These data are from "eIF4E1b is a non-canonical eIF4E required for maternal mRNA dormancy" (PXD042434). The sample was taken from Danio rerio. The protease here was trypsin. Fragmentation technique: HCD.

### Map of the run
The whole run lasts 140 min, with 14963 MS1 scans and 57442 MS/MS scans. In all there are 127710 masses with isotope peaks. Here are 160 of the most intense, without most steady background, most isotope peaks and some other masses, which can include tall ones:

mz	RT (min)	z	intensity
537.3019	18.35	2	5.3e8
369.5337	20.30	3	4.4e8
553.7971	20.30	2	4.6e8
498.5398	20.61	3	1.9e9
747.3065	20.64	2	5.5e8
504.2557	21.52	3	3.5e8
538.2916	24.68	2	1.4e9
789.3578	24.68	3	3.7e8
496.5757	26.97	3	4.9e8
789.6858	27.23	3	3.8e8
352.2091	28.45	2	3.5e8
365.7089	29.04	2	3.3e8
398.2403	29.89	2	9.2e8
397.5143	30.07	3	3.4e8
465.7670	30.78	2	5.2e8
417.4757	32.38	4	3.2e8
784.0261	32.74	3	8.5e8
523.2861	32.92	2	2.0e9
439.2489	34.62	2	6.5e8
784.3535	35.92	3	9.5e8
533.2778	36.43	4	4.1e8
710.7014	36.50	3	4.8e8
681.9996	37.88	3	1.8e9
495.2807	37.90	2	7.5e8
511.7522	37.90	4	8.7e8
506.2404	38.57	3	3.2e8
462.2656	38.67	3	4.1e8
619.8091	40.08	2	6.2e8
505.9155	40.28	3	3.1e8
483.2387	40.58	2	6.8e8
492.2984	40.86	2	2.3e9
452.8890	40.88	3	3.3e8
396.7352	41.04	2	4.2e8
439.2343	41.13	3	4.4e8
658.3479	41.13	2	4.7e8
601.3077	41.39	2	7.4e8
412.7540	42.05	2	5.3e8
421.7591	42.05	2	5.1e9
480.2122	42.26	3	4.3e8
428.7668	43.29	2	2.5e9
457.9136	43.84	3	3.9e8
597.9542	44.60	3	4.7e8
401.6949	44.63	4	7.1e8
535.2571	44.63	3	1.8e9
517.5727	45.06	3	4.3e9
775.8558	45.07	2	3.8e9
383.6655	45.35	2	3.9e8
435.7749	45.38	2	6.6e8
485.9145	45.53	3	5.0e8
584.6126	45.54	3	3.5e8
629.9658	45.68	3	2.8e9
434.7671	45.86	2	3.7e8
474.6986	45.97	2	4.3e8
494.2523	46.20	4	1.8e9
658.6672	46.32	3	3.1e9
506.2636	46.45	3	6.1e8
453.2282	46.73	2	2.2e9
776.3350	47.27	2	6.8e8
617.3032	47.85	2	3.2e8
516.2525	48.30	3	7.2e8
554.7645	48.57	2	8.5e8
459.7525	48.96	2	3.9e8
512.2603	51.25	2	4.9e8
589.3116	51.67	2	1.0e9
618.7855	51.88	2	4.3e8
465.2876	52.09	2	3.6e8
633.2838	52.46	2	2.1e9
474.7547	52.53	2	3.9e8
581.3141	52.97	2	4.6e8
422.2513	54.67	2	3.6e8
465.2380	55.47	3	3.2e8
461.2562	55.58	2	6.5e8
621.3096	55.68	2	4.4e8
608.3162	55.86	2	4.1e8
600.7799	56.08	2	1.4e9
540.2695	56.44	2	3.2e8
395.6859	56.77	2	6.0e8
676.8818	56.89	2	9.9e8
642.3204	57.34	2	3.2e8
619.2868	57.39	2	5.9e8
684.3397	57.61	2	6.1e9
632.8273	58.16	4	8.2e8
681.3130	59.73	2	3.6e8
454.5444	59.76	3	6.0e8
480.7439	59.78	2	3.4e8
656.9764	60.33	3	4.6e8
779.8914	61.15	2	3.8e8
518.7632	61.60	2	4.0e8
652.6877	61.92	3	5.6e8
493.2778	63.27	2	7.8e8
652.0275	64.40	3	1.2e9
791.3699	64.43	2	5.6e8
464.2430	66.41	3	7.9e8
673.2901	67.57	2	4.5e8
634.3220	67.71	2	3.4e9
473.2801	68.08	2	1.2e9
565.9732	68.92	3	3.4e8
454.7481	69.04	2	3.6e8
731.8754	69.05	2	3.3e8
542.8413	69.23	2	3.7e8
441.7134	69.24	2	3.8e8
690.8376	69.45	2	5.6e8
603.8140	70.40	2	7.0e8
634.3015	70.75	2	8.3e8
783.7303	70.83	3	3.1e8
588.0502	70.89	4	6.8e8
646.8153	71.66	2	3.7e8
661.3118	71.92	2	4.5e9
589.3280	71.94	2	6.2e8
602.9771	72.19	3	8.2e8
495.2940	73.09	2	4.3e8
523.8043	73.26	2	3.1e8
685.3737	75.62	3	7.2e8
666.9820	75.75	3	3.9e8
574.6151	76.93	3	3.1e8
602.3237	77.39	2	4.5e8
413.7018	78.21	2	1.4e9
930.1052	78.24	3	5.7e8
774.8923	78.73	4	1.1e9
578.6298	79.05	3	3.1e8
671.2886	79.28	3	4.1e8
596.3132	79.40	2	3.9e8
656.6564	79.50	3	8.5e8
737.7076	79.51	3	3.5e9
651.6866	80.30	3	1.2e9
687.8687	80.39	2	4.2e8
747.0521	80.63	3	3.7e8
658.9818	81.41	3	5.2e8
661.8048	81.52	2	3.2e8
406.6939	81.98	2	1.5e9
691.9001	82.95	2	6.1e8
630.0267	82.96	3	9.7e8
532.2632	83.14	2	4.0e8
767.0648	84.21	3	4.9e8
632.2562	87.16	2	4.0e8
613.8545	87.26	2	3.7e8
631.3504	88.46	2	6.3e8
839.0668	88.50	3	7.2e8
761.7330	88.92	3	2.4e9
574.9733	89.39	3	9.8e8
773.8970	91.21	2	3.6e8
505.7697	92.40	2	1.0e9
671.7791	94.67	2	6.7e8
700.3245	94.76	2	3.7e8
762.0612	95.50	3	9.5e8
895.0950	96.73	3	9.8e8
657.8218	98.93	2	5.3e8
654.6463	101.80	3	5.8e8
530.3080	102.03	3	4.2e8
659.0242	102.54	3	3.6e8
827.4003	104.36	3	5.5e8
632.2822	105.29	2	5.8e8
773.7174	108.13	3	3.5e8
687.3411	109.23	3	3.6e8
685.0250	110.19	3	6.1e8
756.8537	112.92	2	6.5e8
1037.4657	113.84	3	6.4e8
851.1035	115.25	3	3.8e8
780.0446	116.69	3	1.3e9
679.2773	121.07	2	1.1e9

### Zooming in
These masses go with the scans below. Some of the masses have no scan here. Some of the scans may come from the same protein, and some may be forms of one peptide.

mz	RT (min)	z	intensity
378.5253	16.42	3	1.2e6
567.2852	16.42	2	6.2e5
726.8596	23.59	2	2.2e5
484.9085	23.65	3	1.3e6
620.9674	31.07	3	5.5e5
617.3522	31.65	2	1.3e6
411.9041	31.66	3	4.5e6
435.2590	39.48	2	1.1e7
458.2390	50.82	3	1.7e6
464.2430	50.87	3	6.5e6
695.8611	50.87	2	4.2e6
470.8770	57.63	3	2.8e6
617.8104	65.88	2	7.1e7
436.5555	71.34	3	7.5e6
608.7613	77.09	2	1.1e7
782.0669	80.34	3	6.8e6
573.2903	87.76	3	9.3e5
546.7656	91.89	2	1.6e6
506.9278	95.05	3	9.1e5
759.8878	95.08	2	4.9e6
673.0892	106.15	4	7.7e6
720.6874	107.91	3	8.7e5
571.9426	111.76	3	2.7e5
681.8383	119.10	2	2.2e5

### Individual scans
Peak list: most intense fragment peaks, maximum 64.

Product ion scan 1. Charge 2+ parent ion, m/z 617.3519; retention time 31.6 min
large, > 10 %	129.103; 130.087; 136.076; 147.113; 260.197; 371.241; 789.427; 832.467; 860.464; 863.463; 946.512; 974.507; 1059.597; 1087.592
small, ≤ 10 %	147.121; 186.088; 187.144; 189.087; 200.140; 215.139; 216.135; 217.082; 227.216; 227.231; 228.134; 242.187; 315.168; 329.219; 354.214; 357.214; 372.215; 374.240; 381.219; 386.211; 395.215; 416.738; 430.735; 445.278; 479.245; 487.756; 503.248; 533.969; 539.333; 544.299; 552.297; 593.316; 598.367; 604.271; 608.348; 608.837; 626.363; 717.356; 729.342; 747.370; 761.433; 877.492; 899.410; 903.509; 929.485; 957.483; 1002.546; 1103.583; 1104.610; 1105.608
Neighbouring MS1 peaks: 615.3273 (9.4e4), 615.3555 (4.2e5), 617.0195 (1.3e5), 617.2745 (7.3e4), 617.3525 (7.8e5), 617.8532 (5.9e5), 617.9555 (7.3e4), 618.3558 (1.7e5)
Call: LTRPASYANIK
Reliability: high, 99%
Identified fragments: 147.113 -> y1, 260.197 -> y2, 374.240 -> y3, 445.278 -> y4, 863.463 -> y8, 215.139 -> b2, 371.241 -> b3, 539.333 -> b5, 626.363 -> b6, 789.427 -> b7, 395.215 -> b7^2, 860.464 -> b8, 430.735 -> b8^2, 974.507 -> b9, 487.756 -> b9^2, 1087.592 -> b10, 544.299 -> b10^2, 129.103 -> y1-H2O, 130.087 -> y1-NH3, 242.187 -> y2-H2O, 357.214 -> y3-NH3, 1002.546 -> y9-NH3, 1103.583 -> y10-NH3, 552.297 -> y10-NH3^2, 354.214 -> b3-NH3, 386.211 -> b7-H2O^2, 957.483 -> b9-NH3, 479.245 -> b9-NH3^2, 187.144 -> a2, 598.367 -> a6, 761.433 -> a7, 832.467 -> a8, 946.512 -> a9, 1059.597 -> a10, 608.837 -> precursor-NH3^2, 186.088 -> AN internal, 200.140 -> NI-CO internal, 228.134 -> NI internal, 604.271 -> PASYAN internal, 136.076 -> Y immonium

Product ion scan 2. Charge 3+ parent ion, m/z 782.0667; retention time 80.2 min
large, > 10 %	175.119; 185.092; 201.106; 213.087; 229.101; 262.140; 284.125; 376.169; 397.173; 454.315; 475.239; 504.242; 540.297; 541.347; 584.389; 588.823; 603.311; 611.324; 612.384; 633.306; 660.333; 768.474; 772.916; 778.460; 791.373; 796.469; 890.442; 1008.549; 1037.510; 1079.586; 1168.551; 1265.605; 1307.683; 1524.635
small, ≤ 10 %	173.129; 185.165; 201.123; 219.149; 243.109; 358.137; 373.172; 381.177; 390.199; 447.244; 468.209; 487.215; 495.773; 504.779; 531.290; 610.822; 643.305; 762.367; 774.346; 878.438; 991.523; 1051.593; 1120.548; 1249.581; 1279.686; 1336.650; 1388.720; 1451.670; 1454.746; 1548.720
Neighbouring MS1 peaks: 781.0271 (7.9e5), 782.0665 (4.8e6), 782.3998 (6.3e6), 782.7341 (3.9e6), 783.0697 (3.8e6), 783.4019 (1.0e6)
Call: RVVVSAPSPDAPMFVMGVNQDK
Reliability: high, 99%
Identified fragments: 262.140 -> y2, 390.199 -> y3, 504.242 -> y4, 603.311 -> y5, 660.333 -> y6, 791.373 -> y7, 890.442 -> y8, 1037.510 -> y9, 1168.551 -> y10, 1265.605 -> y11, 633.306 -> y11^2, 1336.650 -> y12, 1451.670 -> y13, 1548.720 -> y14, 454.315 -> b4, 541.347 -> b5, 612.384 -> b6, 796.469 -> b8, 1008.549 -> b10, 504.779 -> b10^2, 1079.586 -> b11, 540.297 -> b11^2, 588.823 -> b12^2, 1307.683 -> b13, 1454.746 -> b14, 373.172 -> y3-NH3, 487.215 -> y4-NH3, 643.305 -> y6-NH3, 774.346 -> y7-NH3, 219.149 -> b4-NH3^2, 778.460 -> b8-H2O, 991.523 -> b10-NH3, 495.773 -> b10-H2O^2, 531.290 -> b11-H2O^2, 584.389 -> a6, 768.474 -> a8, 1051.593 -> a11, 1279.686 -> a13, 185.092 -> PS internal, 201.106 -> PM-CO internal, 213.087 -> PD internal, 229.101 -> PM internal, 243.109 -> NQ internal, 284.125 -> PDA internal, 358.137 -> NQD internal, 376.169 -> PMF internal, 381.177 -> PDAP internal, 397.173 -> PSPD internal, 468.209 -> PSPDA internal, 475.239 -> PMFV internal

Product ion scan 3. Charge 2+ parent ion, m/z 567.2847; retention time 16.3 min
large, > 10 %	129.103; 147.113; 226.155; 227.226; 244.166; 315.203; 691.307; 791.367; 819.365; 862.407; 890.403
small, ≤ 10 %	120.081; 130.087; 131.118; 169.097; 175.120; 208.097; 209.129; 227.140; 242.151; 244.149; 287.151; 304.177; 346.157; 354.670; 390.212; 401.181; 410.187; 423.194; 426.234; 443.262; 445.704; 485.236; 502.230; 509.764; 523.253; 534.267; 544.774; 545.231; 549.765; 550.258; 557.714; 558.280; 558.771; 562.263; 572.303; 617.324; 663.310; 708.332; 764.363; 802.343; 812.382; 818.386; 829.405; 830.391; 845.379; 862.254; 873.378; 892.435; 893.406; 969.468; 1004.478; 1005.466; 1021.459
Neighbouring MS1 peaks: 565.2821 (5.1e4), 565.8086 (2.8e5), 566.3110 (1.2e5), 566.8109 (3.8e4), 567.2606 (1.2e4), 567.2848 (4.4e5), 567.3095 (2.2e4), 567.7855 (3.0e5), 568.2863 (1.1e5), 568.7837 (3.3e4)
Call: FREEEQAPK
Reliability: high, 99%
Identified fragments: 147.113 -> y1, 244.166 -> y2, 315.203 -> y3, 443.262 -> y4, 572.303 -> y5, 830.391 -> y7, 304.177 -> b2, 562.263 -> b4, 691.307 -> b5, 346.157 -> b5^2, 819.365 -> b6, 410.187 -> b6^2, 890.403 -> b7, 445.704 -> b7^2, 129.103 -> y1-H2O, 130.087 -> y1-NH3, 226.155 -> y2-H2O, 227.140 -> y2-NH3, 426.234 -> y4-NH3, 812.382 -> y7-H2O, 969.468 -> y8-NH3, 485.236 -> y8-NH3^2, 287.151 -> b2-NH3, 802.343 -> b6-NH3, 401.181 -> b6-H2O^2, 873.378 -> b7-NH3, 534.267 -> a4, 663.310 -> a5, 791.367 -> a6, 862.407 -> a7, 558.280 -> precursor-H2O^2, 558.771 -> precursor-NH3^2, 169.097 -> AP internal, 120.081 -> F immonium

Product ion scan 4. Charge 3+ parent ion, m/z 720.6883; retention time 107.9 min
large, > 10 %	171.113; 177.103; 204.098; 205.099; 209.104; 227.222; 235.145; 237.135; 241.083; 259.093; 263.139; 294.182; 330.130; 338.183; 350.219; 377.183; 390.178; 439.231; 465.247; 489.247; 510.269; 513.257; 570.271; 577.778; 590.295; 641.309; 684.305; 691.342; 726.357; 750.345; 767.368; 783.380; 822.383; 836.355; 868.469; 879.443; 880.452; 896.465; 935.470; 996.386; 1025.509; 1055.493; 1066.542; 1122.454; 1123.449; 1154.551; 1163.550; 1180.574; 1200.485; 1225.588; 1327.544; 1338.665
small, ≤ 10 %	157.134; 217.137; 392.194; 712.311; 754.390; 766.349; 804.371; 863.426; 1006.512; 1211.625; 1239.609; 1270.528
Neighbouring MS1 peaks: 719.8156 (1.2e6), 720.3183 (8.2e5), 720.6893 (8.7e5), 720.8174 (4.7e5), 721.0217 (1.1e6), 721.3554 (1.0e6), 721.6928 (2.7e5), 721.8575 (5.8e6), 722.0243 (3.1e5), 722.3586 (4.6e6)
Call: VIHDNFGIEEALMTTVHAY
Reliability: high, 99%
Identified fragments: 390.178 -> y3, 489.247 -> y4, 590.295 -> y5, 691.342 -> y6, 822.383 -> y7, 935.470 -> y8, 1006.512 -> y9, 350.219 -> b3, 465.247 -> b4, 726.357 -> b6, 783.380 -> b7, 392.194 -> b7^2, 896.465 -> b8, 1025.509 -> b9, 513.257 -> b9^2, 1154.551 -> b10, 577.778 -> b10^2, 1225.588 -> b11, 1338.665 -> b12, 804.371 -> y7-H2O, 766.349 -> b7-NH3, 879.443 -> b8-NH3, 868.469 -> a8, 171.113 -> GI internal, 177.103 -> FG-CO internal, 205.099 -> FG internal, 209.104 -> HA internal, 237.135 -> VH internal, 241.083 -> EE-H2O internal, 259.093 -> EE internal, 330.130 -> EEA internal, 338.183 -> TVH internal, 439.231 -> TTVH internal

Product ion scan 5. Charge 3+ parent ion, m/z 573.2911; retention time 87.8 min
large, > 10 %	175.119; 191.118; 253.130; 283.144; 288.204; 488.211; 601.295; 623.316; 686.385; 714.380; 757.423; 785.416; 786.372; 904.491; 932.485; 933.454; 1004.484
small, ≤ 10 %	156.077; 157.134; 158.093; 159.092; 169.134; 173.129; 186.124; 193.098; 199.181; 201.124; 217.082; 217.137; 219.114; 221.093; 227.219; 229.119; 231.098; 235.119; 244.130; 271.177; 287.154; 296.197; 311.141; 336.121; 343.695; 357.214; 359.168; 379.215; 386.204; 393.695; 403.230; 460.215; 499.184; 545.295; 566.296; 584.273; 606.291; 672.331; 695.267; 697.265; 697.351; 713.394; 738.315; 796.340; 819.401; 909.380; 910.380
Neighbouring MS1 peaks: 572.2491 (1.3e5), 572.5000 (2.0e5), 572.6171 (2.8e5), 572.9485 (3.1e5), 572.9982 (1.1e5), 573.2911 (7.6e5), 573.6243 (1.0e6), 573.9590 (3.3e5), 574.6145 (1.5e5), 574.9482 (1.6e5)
Call: SRDELIAFYGYDIR
Reliability: high, 99%
Identified fragments: 175.119 -> y1, 288.204 -> y2, 403.230 -> y3, 566.296 -> y4, 623.316 -> y5, 786.372 -> y6, 393.695 -> y6^2, 933.454 -> y7, 1004.484 -> y8, 359.168 -> b3, 488.211 -> b4, 601.295 -> b5, 714.380 -> b6, 785.416 -> b7, 932.485 -> b8, 158.093 -> y1-NH3, 271.177 -> y2-NH3, 386.204 -> y3-NH3, 606.291 -> y5-NH3, 584.273 -> b5-NH3, 697.351 -> b6-NH3, 460.215 -> a4, 686.385 -> a6, 757.423 -> a7, 904.491 -> a8, 191.118 -> AF-CO internal, 193.098 -> YG-CO internal, 201.124 -> DI-CO internal, 219.114 -> AF internal, 221.093 -> YG internal, 229.119 -> DI internal, 283.144 -> FY-CO internal, 311.141 -> FY internal, 336.121 -> GYD internal, 499.184 -> YGYD internal

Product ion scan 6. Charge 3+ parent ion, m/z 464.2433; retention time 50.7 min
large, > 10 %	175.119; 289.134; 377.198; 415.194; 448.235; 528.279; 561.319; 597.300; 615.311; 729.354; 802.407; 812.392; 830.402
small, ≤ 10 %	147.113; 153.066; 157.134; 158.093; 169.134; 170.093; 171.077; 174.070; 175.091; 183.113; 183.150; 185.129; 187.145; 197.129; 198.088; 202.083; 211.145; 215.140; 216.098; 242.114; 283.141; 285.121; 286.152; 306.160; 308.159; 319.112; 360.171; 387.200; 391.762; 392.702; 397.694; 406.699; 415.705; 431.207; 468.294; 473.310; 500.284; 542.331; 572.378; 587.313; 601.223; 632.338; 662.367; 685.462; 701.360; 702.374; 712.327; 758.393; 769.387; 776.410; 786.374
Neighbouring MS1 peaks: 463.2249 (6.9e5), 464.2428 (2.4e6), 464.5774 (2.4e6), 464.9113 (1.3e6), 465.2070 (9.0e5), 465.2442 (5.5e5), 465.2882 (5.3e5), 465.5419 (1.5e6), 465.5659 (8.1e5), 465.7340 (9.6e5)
Call: REELSNTLAAMR
Reliability: high, 99%
Identified fragments: 175.119 -> y1, 306.160 -> y2, 377.198 -> y3, 448.235 -> y4, 561.319 -> y5, 662.367 -> y6, 776.410 -> y7, 286.152 -> b2, 415.194 -> b3, 528.279 -> b4, 615.311 -> b5, 308.159 -> b5^2, 729.354 -> b6, 830.402 -> b7, 415.705 -> b7^2, 158.093 -> y1-NH3, 289.134 -> y2-NH3, 360.171 -> y3-NH3, 431.207 -> y4-NH3, 758.393 -> y7-H2O, 597.300 -> b5-H2O, 712.327 -> b6-NH3, 812.392 -> b7-H2O, 406.699 -> b7-H2O^2, 387.200 -> a3, 500.284 -> a4, 587.313 -> a5, 701.360 -> a6, 802.407 -> a7, 157.134 -> LA-CO internal, 185.129 -> LA internal, 187.145 -> TL-CO internal, 197.129 -> TL-H2O internal, 198.088 -> NT-H2O internal, 202.083 -> SN internal, 215.140 -> TL internal, 216.098 -> NT internal

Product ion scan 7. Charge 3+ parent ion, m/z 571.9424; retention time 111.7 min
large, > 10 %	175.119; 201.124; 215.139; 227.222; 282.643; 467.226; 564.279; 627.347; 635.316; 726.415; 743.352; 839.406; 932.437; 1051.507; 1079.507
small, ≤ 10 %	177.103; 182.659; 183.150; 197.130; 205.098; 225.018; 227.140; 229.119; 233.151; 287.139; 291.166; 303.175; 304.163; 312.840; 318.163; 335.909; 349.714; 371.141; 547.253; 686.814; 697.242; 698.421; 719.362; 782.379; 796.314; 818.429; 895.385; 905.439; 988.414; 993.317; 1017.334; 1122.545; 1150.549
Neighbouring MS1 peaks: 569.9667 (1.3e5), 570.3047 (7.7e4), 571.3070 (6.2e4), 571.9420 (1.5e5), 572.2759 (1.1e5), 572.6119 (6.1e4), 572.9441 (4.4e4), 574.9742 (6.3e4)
Call: DLIREVC[+45.9877]GFAPYER
Reliability: fairly high, 90%
Identified fragments: 175.119 -> y1, 304.163 -> y2, 467.226 -> y3, 564.279 -> y4, 282.643 -> y4^2, 635.316 -> y5, 318.163 -> y5^2, 782.379 -> y6, 839.406 -> y7, 988.414 -> y8, 686.814 -> y11^2, 743.352 -> y12^2, 229.119 -> b2, 627.347 -> b5, 726.415 -> b6, 932.437 -> b8, 1079.507 -> b9, 1150.549 -> b10, 287.139 -> y2-NH3, 547.253 -> y4-NH3, 201.124 -> a2, 698.421 -> a6, 1051.507 -> a9, 1122.545 -> a10, 177.103 -> GF-CO internal, 205.098 -> GF internal

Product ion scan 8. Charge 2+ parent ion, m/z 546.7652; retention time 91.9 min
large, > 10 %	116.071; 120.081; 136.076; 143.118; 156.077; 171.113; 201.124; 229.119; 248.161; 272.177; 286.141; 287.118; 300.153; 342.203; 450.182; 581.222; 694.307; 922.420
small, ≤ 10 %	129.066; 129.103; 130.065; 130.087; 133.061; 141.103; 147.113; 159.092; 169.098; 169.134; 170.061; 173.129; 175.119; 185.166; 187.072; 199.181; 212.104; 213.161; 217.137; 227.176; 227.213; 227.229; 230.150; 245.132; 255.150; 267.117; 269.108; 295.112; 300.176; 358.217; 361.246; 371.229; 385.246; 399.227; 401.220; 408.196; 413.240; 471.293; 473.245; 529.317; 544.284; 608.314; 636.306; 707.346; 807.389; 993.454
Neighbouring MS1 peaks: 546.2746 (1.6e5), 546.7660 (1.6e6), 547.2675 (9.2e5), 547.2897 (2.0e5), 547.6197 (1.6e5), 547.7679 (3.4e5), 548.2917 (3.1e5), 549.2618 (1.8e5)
Call: VADLLMYMH
Reliability: high, 99%
Identified fragments: 156.077 -> y1, 287.118 -> y2, 450.182 -> y3, 581.222 -> y4, 694.307 -> y5, 807.389 -> y6, 922.420 -> y7, 993.454 -> y8, 171.113 -> b2, 286.141 -> b3, 399.227 -> b4, 269.108 -> y2-H2O, 143.118 -> a2, 371.229 -> a4, 187.072 -> AD internal, 199.181 -> LL-CO internal, 201.124 -> DL-CO internal, 217.137 -> LM-CO internal, 227.176 -> LL internal, 229.119 -> DL internal, 245.132 -> LM internal, 267.117 -> MY-CO internal, 295.112 -> MY internal, 342.203 -> DLL internal, 358.217 -> LLM internal, 408.196 -> LMY internal, 413.240 -> ADLL internal, 473.245 -> DLLM internal, 136.076 -> Y immonium

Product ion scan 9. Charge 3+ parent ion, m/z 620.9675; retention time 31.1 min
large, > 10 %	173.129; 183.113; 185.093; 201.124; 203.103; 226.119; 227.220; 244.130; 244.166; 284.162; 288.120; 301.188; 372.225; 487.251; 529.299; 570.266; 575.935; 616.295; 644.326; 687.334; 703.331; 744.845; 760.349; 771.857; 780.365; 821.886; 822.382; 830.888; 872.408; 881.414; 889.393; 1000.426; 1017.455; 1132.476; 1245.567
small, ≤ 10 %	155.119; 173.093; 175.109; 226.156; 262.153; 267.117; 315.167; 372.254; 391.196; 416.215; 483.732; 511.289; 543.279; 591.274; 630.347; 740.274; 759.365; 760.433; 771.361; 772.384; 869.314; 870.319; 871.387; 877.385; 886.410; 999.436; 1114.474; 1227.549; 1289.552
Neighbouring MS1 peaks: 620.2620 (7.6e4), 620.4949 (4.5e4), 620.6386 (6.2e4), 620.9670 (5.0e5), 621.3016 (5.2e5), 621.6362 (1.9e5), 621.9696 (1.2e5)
Call: unidentified

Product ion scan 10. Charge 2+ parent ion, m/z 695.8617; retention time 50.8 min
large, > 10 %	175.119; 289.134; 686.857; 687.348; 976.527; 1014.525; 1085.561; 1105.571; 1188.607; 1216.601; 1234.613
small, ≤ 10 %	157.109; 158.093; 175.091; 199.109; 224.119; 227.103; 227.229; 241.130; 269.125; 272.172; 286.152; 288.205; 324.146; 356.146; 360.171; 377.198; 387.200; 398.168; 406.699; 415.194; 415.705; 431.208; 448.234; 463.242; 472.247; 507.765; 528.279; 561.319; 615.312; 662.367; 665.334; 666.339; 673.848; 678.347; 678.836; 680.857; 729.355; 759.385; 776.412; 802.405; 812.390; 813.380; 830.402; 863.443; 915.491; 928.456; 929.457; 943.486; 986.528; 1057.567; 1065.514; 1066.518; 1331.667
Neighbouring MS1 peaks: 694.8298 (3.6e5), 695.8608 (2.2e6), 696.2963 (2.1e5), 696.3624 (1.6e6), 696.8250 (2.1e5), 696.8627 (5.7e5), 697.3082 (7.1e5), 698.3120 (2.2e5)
Same neutral mass as scan 6, at another charge and at about the same time. The peaks in common include scan 6's b7, b7^2, y1, y3, y4, y5, y6 and y7.
Call: REELSNTLAAMR
Reliability: high, 99%
Identified fragments: 175.119 -> y1, 377.198 -> y3, 448.234 -> y4, 561.319 -> y5, 662.367 -> y6, 776.412 -> y7, 863.443 -> y8, 976.527 -> y9, 1105.571 -> y10, 1234.613 -> y11, 286.152 -> b2, 415.194 -> b3, 528.279 -> b4, 615.312 -> b5, 729.355 -> b6, 830.402 -> b7, 415.705 -> b7^2, 943.486 -> b8, 472.247 -> b8^2, 1014.525 -> b9, 507.765 -> b9^2, 1085.561 -> b10, 1216.601 -> b11, 157.109 -> y1-H2O, 158.093 -> y1-NH3, 289.134 -> y2-NH3, 360.171 -> y3-NH3, 431.208 -> y4-NH3, 759.385 -> y7-NH3, 269.125 -> b2-NH3, 398.168 -> b3-NH3, 812.390 -> b7-H2O, 813.380 -> b7-NH3, 406.699 -> b7-H2O^2, 463.242 -> b8-H2O^2, 387.200 -> a3, 802.405 -> a7, 915.491 -> a8, 986.528 -> a9, 1057.567 -> a10, 1188.607 -> a11, 686.857 -> precursor-H2O^2, 687.348 -> precursor-NH3^2

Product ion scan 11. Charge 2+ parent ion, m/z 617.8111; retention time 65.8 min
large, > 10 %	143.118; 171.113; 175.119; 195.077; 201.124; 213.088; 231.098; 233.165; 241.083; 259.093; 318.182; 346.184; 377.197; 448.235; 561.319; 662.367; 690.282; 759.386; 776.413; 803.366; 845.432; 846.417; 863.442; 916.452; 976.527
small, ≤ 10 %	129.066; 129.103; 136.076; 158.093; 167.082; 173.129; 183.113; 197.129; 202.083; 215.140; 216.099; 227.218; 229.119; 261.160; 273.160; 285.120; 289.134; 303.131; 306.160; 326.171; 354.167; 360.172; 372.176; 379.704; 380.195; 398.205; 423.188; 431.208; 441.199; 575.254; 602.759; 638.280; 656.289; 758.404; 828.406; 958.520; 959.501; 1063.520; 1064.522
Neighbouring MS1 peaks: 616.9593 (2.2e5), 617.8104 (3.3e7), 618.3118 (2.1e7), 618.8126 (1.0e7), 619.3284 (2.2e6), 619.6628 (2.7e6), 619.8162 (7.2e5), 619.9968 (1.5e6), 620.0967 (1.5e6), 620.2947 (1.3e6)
Compared with scan 6, the neutral mass is about 156.10 Da lighter. Shared peaks include scan 6's y1, y2, y3, y4, y5, y6 and y7. Moved by the same mass: that scan's b3 to 259.093 (b2 here), b4 to 372.176 (b3 here).
Call: EELSNTLAAMR
Reliability: high, 99%
Identified fragments: 175.119 -> y1, 306.160 -> y2, 377.197 -> y3, 448.235 -> y4, 561.319 -> y5, 662.367 -> y6, 776.413 -> y7, 863.442 -> y8, 976.527 -> y9, 259.093 -> b2, 372.176 -> b3, 158.093 -> y1-NH3, 289.134 -> y2-NH3, 360.172 -> y3-NH3, 431.208 -> y4-NH3, 758.404 -> y7-H2O, 759.386 -> y7-NH3, 379.704 -> y7-H2O^2, 380.195 -> y7-NH3^2, 845.432 -> y8-H2O, 846.417 -> y8-NH3, 958.520 -> y9-H2O, 959.501 -> y9-NH3, 241.083 -> b2-H2O, 354.167 -> b3-H2O, 441.199 -> b4-H2O, 656.289 -> b6-H2O, 231.098 -> a2, 173.129 -> LS-CO internal, 183.113 -> LS-H2O internal, 197.129 -> TL-H2O internal, 201.124 -> LS internal, 202.083 -> SN internal, 215.140 -> TL internal, 216.099 -> NT internal, 285.120 -> SNT-H2O internal, 303.131 -> SNT internal

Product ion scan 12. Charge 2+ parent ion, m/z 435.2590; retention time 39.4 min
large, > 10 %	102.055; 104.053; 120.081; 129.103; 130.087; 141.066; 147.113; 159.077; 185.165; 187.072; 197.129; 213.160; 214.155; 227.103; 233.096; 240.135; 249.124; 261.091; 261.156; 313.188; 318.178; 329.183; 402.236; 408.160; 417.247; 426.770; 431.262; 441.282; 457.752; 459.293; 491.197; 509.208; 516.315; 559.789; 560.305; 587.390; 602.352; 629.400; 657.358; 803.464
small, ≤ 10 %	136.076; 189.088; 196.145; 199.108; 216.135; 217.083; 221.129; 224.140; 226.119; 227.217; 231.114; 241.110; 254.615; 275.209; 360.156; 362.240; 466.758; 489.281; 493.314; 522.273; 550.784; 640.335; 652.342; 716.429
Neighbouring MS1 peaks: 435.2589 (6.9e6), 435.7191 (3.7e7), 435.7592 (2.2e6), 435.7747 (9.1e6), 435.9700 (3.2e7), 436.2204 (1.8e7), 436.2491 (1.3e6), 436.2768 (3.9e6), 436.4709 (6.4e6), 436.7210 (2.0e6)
Call: VIPELNGK
Reliability: medium, 80%
Identified fragments: 147.113 -> y1, 318.178 -> y3, 431.262 -> y4, 216.135 -> y4^2, 560.305 -> y5, 657.358 -> y6, 329.183 -> y6^2, 213.160 -> b2, 129.103 -> y1-H2O, 130.087 -> y1-NH3, 640.335 -> y6-NH3, 185.165 -> a2, 102.055 -> E immonium
Probable second peptide in the scan: MEFTLGEESEKPSKK, 4+, precursor 435.72. Ions: 261.091 -> b2, 275.209 -> y2, 362.240 -> y3, 408.160 -> b3, 459.293 -> y4, 509.208 -> b4, 587.390 -> y5, 716.429 -> y6, 803.464 -> y7

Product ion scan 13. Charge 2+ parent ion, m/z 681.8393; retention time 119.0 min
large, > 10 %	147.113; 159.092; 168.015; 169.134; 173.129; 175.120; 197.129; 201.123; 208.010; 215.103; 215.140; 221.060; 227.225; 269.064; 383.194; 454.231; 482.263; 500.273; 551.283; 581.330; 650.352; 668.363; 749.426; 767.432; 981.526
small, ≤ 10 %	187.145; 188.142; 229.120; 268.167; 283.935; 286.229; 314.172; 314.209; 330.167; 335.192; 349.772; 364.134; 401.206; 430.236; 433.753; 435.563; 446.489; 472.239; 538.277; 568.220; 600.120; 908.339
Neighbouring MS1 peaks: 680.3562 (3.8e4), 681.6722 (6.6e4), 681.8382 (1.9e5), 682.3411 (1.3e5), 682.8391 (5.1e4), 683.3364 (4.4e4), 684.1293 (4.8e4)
Call: VPVADVSVVDLTC[+45.9877]
Reliability: fairly high, 90%
Identified fragments: 168.015 -> y1, 269.064 -> y2, 197.129 -> b2, 482.263 -> b5, 581.330 -> b6, 668.363 -> b7, 767.432 -> b8, 981.526 -> b10, 364.134 -> y3-H2O, 650.352 -> b7-H2O, 749.426 -> b8-H2O, 169.134 -> a2, 187.145 -> LT-CO internal, 201.123 -> DL-CO internal, 215.103 -> DV internal, 215.140 -> LT internal, 229.120 -> DL internal, 268.167 -> PVA internal, 314.172 -> VVD internal, 330.167 -> DLT internal, 383.194 -> PVAD internal, 401.206 -> DVSV internal

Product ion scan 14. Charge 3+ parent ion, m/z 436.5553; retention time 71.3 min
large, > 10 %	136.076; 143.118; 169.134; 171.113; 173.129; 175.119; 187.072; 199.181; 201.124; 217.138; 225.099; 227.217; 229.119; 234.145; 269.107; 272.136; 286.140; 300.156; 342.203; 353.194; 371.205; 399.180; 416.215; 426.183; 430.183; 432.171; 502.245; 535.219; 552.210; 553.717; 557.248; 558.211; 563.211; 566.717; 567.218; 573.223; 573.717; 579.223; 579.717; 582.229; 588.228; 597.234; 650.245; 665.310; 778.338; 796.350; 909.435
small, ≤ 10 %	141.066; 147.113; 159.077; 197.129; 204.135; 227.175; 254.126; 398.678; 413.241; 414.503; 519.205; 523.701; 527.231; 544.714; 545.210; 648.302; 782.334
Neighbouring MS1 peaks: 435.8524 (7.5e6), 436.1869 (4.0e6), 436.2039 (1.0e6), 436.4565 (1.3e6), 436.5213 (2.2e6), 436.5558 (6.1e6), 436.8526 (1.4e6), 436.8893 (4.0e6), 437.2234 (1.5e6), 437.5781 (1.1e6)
Relative to scan 8, this peptide measures about 215.13 Da heavier. The peaks in common include that scan's b2 and b3. Shifted by that mass: scan 8's y1 to 371.205 (y3 here), y2 to 502.245 (y4 here), y3 to 665.310 (y5 here), y4 to 796.350 (y6 here), y5 to 909.435 (y7 here).
Call: VADLLMYMHSK
Reliability: high, 99%
Identified fragments: 147.113 -> y1, 234.145 -> y2, 371.205 -> y3, 502.245 -> y4, 665.310 -> y5, 796.350 -> y6, 398.678 -> y6^2, 909.435 -> y7, 171.113 -> b2, 286.140 -> b3, 353.194 -> y3-H2O, 778.338 -> y6-H2O, 143.118 -> a2, 300.156 -> ADL internal, 342.203 -> DLL internal, 413.241 -> ADLL internal, 432.171 -> YMH internal, 519.205 -> YMHS internal, 563.211 -> MYMH internal, 136.076 -> Y immonium

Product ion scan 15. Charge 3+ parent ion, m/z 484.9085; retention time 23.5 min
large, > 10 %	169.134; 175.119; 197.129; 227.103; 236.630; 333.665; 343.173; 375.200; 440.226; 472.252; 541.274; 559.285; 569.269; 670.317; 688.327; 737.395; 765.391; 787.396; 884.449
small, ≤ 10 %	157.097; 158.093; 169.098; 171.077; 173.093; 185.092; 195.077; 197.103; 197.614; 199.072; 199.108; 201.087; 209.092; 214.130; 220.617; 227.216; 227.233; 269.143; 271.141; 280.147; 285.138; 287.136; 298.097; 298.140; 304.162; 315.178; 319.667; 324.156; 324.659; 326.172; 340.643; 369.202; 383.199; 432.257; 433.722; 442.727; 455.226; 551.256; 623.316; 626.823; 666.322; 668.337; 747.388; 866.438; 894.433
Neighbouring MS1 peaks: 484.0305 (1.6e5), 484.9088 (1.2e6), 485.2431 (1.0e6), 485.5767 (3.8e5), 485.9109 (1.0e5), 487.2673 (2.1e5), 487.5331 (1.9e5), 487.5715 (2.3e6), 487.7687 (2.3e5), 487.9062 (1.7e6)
Call: GREPEPVESPAER
Reliability: high, 99%
Identified fragments: 175.119 -> y1, 304.162 -> y2, 375.200 -> y3, 472.252 -> y4, 236.630 -> y4^2, 559.285 -> y5, 280.147 -> y5^2, 688.327 -> y6, 787.396 -> y7, 884.449 -> y8, 442.727 -> y8^2, 214.130 -> b2, 343.173 -> b3, 440.226 -> b4, 220.617 -> b4^2, 569.269 -> b5, 285.138 -> b5^2, 666.322 -> b6, 333.665 -> b6^2, 765.391 -> b7, 383.199 -> b7^2, 894.433 -> b8, 158.093 -> y1-NH3, 287.136 -> y2-NH3, 455.226 -> y4-NH3, 541.274 -> y5-H2O, 271.141 -> y5-H2O^2, 670.317 -> y6-H2O, 866.438 -> y8-H2O, 433.722 -> y8-H2O^2, 197.103 -> b2-NH3, 551.256 -> b5-H2O, 324.659 -> b6-H2O^2, 315.178 -> a3, 737.395 -> a7, 157.097 -> SP-CO internal, 169.098 -> PA internal, 169.134 -> PV-CO internal, 173.093 -> AE-CO internal, 185.092 -> SP internal, 197.129 -> PV internal, 199.108 -> EP-CO internal, 201.087 -> AE internal, 209.092 -> EP-H2O internal, 227.103 -> EP internal, 298.140 -> PAE internal, 324.156 -> PEP internal, 326.172 -> EPV internal

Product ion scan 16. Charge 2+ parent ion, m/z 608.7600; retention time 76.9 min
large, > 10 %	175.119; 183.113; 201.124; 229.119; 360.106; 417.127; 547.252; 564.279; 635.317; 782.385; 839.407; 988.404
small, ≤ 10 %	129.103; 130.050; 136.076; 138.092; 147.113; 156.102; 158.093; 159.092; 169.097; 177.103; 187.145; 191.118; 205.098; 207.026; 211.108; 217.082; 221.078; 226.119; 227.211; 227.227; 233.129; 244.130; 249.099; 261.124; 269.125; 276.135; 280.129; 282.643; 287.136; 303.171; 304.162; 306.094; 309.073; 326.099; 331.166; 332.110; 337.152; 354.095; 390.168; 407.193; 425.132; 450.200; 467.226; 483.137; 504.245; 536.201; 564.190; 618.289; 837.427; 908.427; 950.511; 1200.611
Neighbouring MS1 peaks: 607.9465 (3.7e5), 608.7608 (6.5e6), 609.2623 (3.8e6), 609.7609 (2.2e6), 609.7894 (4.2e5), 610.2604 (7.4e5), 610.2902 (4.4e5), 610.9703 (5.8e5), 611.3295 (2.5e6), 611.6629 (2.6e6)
Compared with scan 7, this peptide measures about 497.30 Da lighter. Shared peaks include scan 7's y1, y2, y3, y4, y5, y6, y7 and y8. Moved by the same mass: scan 7's b6 to 229.119 (b2 here).
Call: EVC[+45.9877]GFAPYER
Reliability: fairly high, 90%
Identified fragments: 175.119 -> y1, 304.162 -> y2, 467.226 -> y3, 564.279 -> y4, 635.317 -> y5, 782.385 -> y6, 839.407 -> y7, 988.404 -> y8, 229.119 -> b2, 158.093 -> y1-NH3, 287.136 -> y2-NH3, 450.200 -> y3-NH3, 547.252 -> y4-NH3, 618.289 -> y5-NH3, 211.108 -> b2-H2O, 360.106 -> b3-H2O, 417.127 -> b4-H2O, 564.190 -> b5-H2O, 201.124 -> a2, 169.097 -> AP internal, 177.103 -> GF-CO internal, 205.098 -> GF internal, 207.026 -> C[+45.9877]G internal, 233.129 -> PY-CO internal, 261.124 -> PY internal, 276.135 -> GFA internal, 306.094 -> VC[+45.9877]G internal, 354.095 -> C[+45.9877]GF internal, 390.168 -> PYE internal, 425.132 -> C[+45.9877]GFA internal, 136.076 -> Y immonium

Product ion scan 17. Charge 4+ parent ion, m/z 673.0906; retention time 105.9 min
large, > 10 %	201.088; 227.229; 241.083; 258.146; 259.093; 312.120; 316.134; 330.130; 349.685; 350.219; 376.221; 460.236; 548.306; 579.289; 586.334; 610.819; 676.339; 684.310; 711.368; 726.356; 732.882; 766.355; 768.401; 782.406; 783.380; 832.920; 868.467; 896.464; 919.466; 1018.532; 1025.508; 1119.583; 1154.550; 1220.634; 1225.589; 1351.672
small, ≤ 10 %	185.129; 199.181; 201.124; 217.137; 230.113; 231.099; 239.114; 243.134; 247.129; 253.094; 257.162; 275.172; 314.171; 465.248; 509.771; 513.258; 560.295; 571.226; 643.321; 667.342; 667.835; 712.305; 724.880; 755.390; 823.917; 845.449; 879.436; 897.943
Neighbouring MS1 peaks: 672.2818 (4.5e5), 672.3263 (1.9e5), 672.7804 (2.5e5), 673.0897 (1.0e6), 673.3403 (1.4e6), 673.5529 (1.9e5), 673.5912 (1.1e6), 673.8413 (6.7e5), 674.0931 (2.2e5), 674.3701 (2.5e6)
Against scan 4, the neutral mass is about 529.29 Da heavier. Recurring here: scan 4's b4, b6, b7, b8, b9, b9^2, b10 and b11. Shifted by that mass: scan 4's y3 to 919.466 (y8 here), y4 to 1018.532 (y9 here), y5 to 1119.583 (y10 here), y6 to 1220.634 (y11 here), y7 to 1351.672 (y12 here).
Call: VIHDNFGIEEALMTTVHAYTATQK
Reliability: high, 99%
Identified fragments: 275.172 -> y2, 376.221 -> y3, 548.306 -> y5, 711.368 -> y6, 782.406 -> y7, 919.466 -> y8, 460.236 -> y8^2, 1018.532 -> y9, 509.771 -> y9^2, 1119.583 -> y10, 560.295 -> y10^2, 1220.634 -> y11, 610.819 -> y11^2, 1351.672 -> y12, 676.339 -> y12^2, 732.882 -> y13^2, 768.401 -> y14^2, 832.920 -> y15^2, 350.219 -> b3, 465.248 -> b4, 579.289 -> b5, 726.356 -> b6, 783.380 -> b7, 896.464 -> b8, 1025.508 -> b9, 513.258 -> b9^2, 1154.550 -> b10, 1225.589 -> b11, 257.162 -> y2-H2O, 258.146 -> y2-NH3, 823.917 -> y15-H2O^2, 766.355 -> b7-NH3, 879.436 -> b8-NH3, 755.390 -> a7, 868.467 -> a8, 185.129 -> AL internal, 201.088 -> EA internal, 201.124 -> TV internal, 230.113 -> TQ internal, 231.099 -> EE-CO internal, 241.083 -> EE-H2O internal, 243.134 -> IE internal, 253.094 -> HD internal, 259.093 -> EE internal, 312.120 -> EEA-H2O internal, 314.171 -> EAL internal, 330.130 -> EEA internal

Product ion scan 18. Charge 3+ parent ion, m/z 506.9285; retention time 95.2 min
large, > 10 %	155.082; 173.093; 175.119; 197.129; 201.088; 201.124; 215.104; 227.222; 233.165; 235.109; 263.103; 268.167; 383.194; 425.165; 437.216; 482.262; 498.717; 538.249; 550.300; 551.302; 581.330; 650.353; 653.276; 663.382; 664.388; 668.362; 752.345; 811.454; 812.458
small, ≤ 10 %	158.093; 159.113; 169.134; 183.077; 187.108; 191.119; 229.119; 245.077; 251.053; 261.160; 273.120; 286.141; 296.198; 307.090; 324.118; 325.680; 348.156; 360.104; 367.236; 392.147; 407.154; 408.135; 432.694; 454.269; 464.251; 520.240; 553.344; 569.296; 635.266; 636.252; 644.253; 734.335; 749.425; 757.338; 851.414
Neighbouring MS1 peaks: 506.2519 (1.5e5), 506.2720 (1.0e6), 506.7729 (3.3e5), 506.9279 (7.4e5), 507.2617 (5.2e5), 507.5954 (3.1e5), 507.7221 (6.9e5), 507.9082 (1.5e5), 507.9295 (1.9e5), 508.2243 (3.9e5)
Compared with scan 13, the neutral mass is about 156.10 Da heavier. The peaks in common include that scan's b2, b5, b6 and b7. Shifted by that mass: scan 13's y1 to 324.118 (y2 here), y2 to 425.165 (y3 here).
Call: VPVADVSVVDLTC[+45.9877]R
Reliability: fairly high, 90%
Identified fragments: 175.119 -> y1, 324.118 -> y2, 425.165 -> y3, 538.249 -> y4, 653.276 -> y5, 752.345 -> y6, 851.414 -> y7, 197.129 -> b2, 296.198 -> b3, 367.236 -> b4, 482.262 -> b5, 581.330 -> b6, 668.362 -> b7, 158.093 -> y1-NH3, 307.090 -> y2-NH3, 407.154 -> y3-H2O, 408.135 -> y3-NH3, 520.240 -> y4-H2O, 635.266 -> y5-H2O, 636.252 -> y5-NH3, 734.335 -> y6-H2O, 464.251 -> b5-H2O, 650.353 -> b7-H2O, 749.425 -> b8-H2O, 169.134 -> a2, 454.269 -> a5, 159.113 -> VS-CO internal, 187.108 -> VS internal, 201.124 -> DL-CO internal, 215.104 -> DV internal, 229.119 -> DL internal, 251.053 -> TC[+45.9877] internal, 268.167 -> PVA internal, 286.141 -> VAD internal, 383.194 -> PVAD internal, 569.296 -> PVADVS internal
Probable second peptide in the scan: EAFLLFDR, 2+, precursor 505.77. Ions: 201.088 -> b2, 348.156 -> b3, 437.216 -> y3, 550.300 -> y4, 663.382 -> y5

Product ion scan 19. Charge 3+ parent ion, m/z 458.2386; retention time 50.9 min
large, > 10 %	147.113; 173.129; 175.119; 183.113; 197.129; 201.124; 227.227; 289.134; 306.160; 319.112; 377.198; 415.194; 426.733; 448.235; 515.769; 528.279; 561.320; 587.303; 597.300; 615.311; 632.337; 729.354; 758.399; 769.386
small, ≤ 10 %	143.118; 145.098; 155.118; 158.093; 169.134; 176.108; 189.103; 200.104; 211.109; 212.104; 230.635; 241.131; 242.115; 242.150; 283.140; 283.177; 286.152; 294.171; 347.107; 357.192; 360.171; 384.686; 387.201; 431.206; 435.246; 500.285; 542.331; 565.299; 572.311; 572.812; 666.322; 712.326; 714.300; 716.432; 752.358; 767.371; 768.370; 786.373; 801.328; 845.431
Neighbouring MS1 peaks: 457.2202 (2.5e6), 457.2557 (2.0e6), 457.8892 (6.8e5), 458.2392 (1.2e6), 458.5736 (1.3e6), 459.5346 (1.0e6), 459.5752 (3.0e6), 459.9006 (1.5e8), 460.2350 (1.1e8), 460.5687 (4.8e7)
Against scan 6, the neutral mass is about 18.01 Da lighter. Shared peaks include scan 6's b4, b5, b6, y1, y2, y3, y4 and y5. Moved by the same mass: that scan's y7 to 758.399.
Call: REELSNT(-h2o)LAAMR
Reliability: fairly high, 90%
Identified fragments: 175.119 -> y1, 306.160 -> y2, 377.198 -> y3, 189.103 -> y3^2, 448.235 -> y4, 561.320 -> y5, 758.399 -> y7, 845.431 -> y8, 286.152 -> b2, 415.194 -> b3, 528.279 -> b4, 615.311 -> b5, 729.354 -> b6, 158.093 -> y1-NH3, 289.134 -> y2-NH3, 360.171 -> y3-NH3, 431.206 -> y4-NH3, 597.300 -> b5-H2O, 712.326 -> b6-NH3, 387.201 -> a3, 500.285 -> a4, 169.134 -> T(-h2o)L-CO internal, 173.129 -> LS-CO internal, 183.113 -> LS-H2O internal, 197.129 -> T(-h2o)L internal, 201.124 -> LS internal

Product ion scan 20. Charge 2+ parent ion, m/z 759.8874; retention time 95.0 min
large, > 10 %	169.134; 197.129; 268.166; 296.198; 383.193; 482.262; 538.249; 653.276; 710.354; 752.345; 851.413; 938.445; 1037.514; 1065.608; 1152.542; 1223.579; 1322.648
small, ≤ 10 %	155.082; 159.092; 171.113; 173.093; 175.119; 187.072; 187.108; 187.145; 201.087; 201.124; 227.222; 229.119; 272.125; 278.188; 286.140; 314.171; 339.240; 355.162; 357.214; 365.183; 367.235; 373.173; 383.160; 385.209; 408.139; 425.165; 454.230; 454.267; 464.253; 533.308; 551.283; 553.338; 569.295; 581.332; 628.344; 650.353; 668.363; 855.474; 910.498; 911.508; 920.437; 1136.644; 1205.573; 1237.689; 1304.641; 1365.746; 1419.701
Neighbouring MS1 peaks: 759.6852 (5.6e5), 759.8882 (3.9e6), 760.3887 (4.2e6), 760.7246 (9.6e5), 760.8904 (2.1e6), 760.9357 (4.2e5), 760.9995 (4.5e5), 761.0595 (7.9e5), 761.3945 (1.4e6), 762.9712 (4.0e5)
The same neutral mass as scan 18, at another charge and at about the same time. Recurring here: that scan's b6, b7, y1, y3, y4, y5, y6 and y7.
Call: VPVADVSVVDLTC[+45.9877]R
Reliability: fairly high, 90%
Identified fragments: 175.119 -> y1, 425.165 -> y3, 538.249 -> y4, 653.276 -> y5, 752.345 -> y6, 851.413 -> y7, 938.445 -> y8, 1037.514 -> y9, 1152.542 -> y10, 1223.579 -> y11, 1322.648 -> y12, 1419.701 -> y13, 710.354 -> y13^2, 197.129 -> b2, 296.198 -> b3, 367.235 -> b4, 482.262 -> b5, 581.332 -> b6, 668.363 -> b7, 408.139 -> y3-NH3, 920.437 -> y8-H2O, 1205.573 -> y11-H2O, 1304.641 -> y12-H2O, 278.188 -> b3-H2O, 464.253 -> b5-H2O, 650.353 -> b7-H2O, 169.134 -> a2, 339.240 -> a4, 454.267 -> a5, 553.338 -> a6, 171.113 -> VA internal, 187.072 -> AD internal, 187.108 -> VS internal, 201.124 -> DL-CO internal, 229.119 -> DL internal, 268.166 -> PVA internal, 286.140 -> VAD internal, 314.171 -> VVD internal, 373.173 -> ADVS internal, 383.193 -> PVAD internal, 385.209 -> VADV internal, 569.295 -> PVADVS internal
Probable second peptide in the scan: EAAEAIEAEGATAPLTELLHSR, 3+, precursor 760.39. Ions: 201.087 -> b2, 272.125 -> b3, 855.474 -> y7, 1065.608 -> y9, 1136.644 -> y10, 1237.689 -> y11, 1365.746 -> y13

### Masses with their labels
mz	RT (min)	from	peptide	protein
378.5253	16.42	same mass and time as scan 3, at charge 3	FREEEQAPK	casc3
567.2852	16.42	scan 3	FREEEQAPK	casc3
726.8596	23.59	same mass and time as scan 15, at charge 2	GREPEPVESPAER	casc3
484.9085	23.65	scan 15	GREPEPVESPAER	casc3
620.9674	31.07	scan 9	unassigned	-
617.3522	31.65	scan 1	LTRPASYANIK	gapdh-2
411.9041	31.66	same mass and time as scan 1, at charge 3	LTRPASYANIK	gapdh-2
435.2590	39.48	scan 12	VIPELNGK (uncertain)	gapdh-2 (or a close relative), if the peptide is right
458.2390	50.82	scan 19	REELSNT(-h2o)LAAMR	rpl36
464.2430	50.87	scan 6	REELSNTLAAMR	rpl36
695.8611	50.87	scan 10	REELSNTLAAMR	rpl36
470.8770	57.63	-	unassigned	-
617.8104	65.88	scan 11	EELSNTLAAMR	rpl36
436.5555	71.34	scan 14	VADLLMYMHSK	gapdh-2
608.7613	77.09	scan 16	EVC[+45.9877]GFAPYER	rpl36
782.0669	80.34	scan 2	RVVVSAPSPDAPMFVMGVNQDK	gapdh-2
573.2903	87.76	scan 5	SRDELIAFYGYDIR	casc3
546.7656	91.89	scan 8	VADLLMYMH	gapdh-2
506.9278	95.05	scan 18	VPVADVSVVDLTC[+45.9877]R	gapdh-2
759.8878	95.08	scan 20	VPVADVSVVDLTC[+45.9877]R	gapdh-2
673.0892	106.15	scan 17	VIHDNFGIEEALMTTVHAYTATQK	gapdh-2
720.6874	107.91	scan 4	VIHDNFGIEEALMTTVHAY	gapdh-2
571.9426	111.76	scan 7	DLIREVC[+45.9877]GFAPYER	rpl36
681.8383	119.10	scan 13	VPVADVSVVDLTC[+45.9877]	gapdh-2

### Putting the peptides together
- Scans 1, 2, 4, 8, 13, 14, 17, 18 and 20: 8 peptides of Glyceraldehyde-3-phosphate dehydrogenase 2 (gapdh-2, Q5MJ86). These scans cover residues 117-138, 163-186, 235-259 and 324-334 of its 335 residues. Scan 12 may belong here too.
- Scans 3, 5 and 15: 3 peptides of Protein CASC3 (casc3, Q1ECZ4). These scans cover residues 39-51 and 222-244 of its 754 residues.
- Scans 6, 7, 10, 11, 16 and 19: 4 peptides of Large ribosomal subunit protein eL36 (rpl36, Q6Q415). These scans cover residues 42-55 and 87-98 of its 105 residues.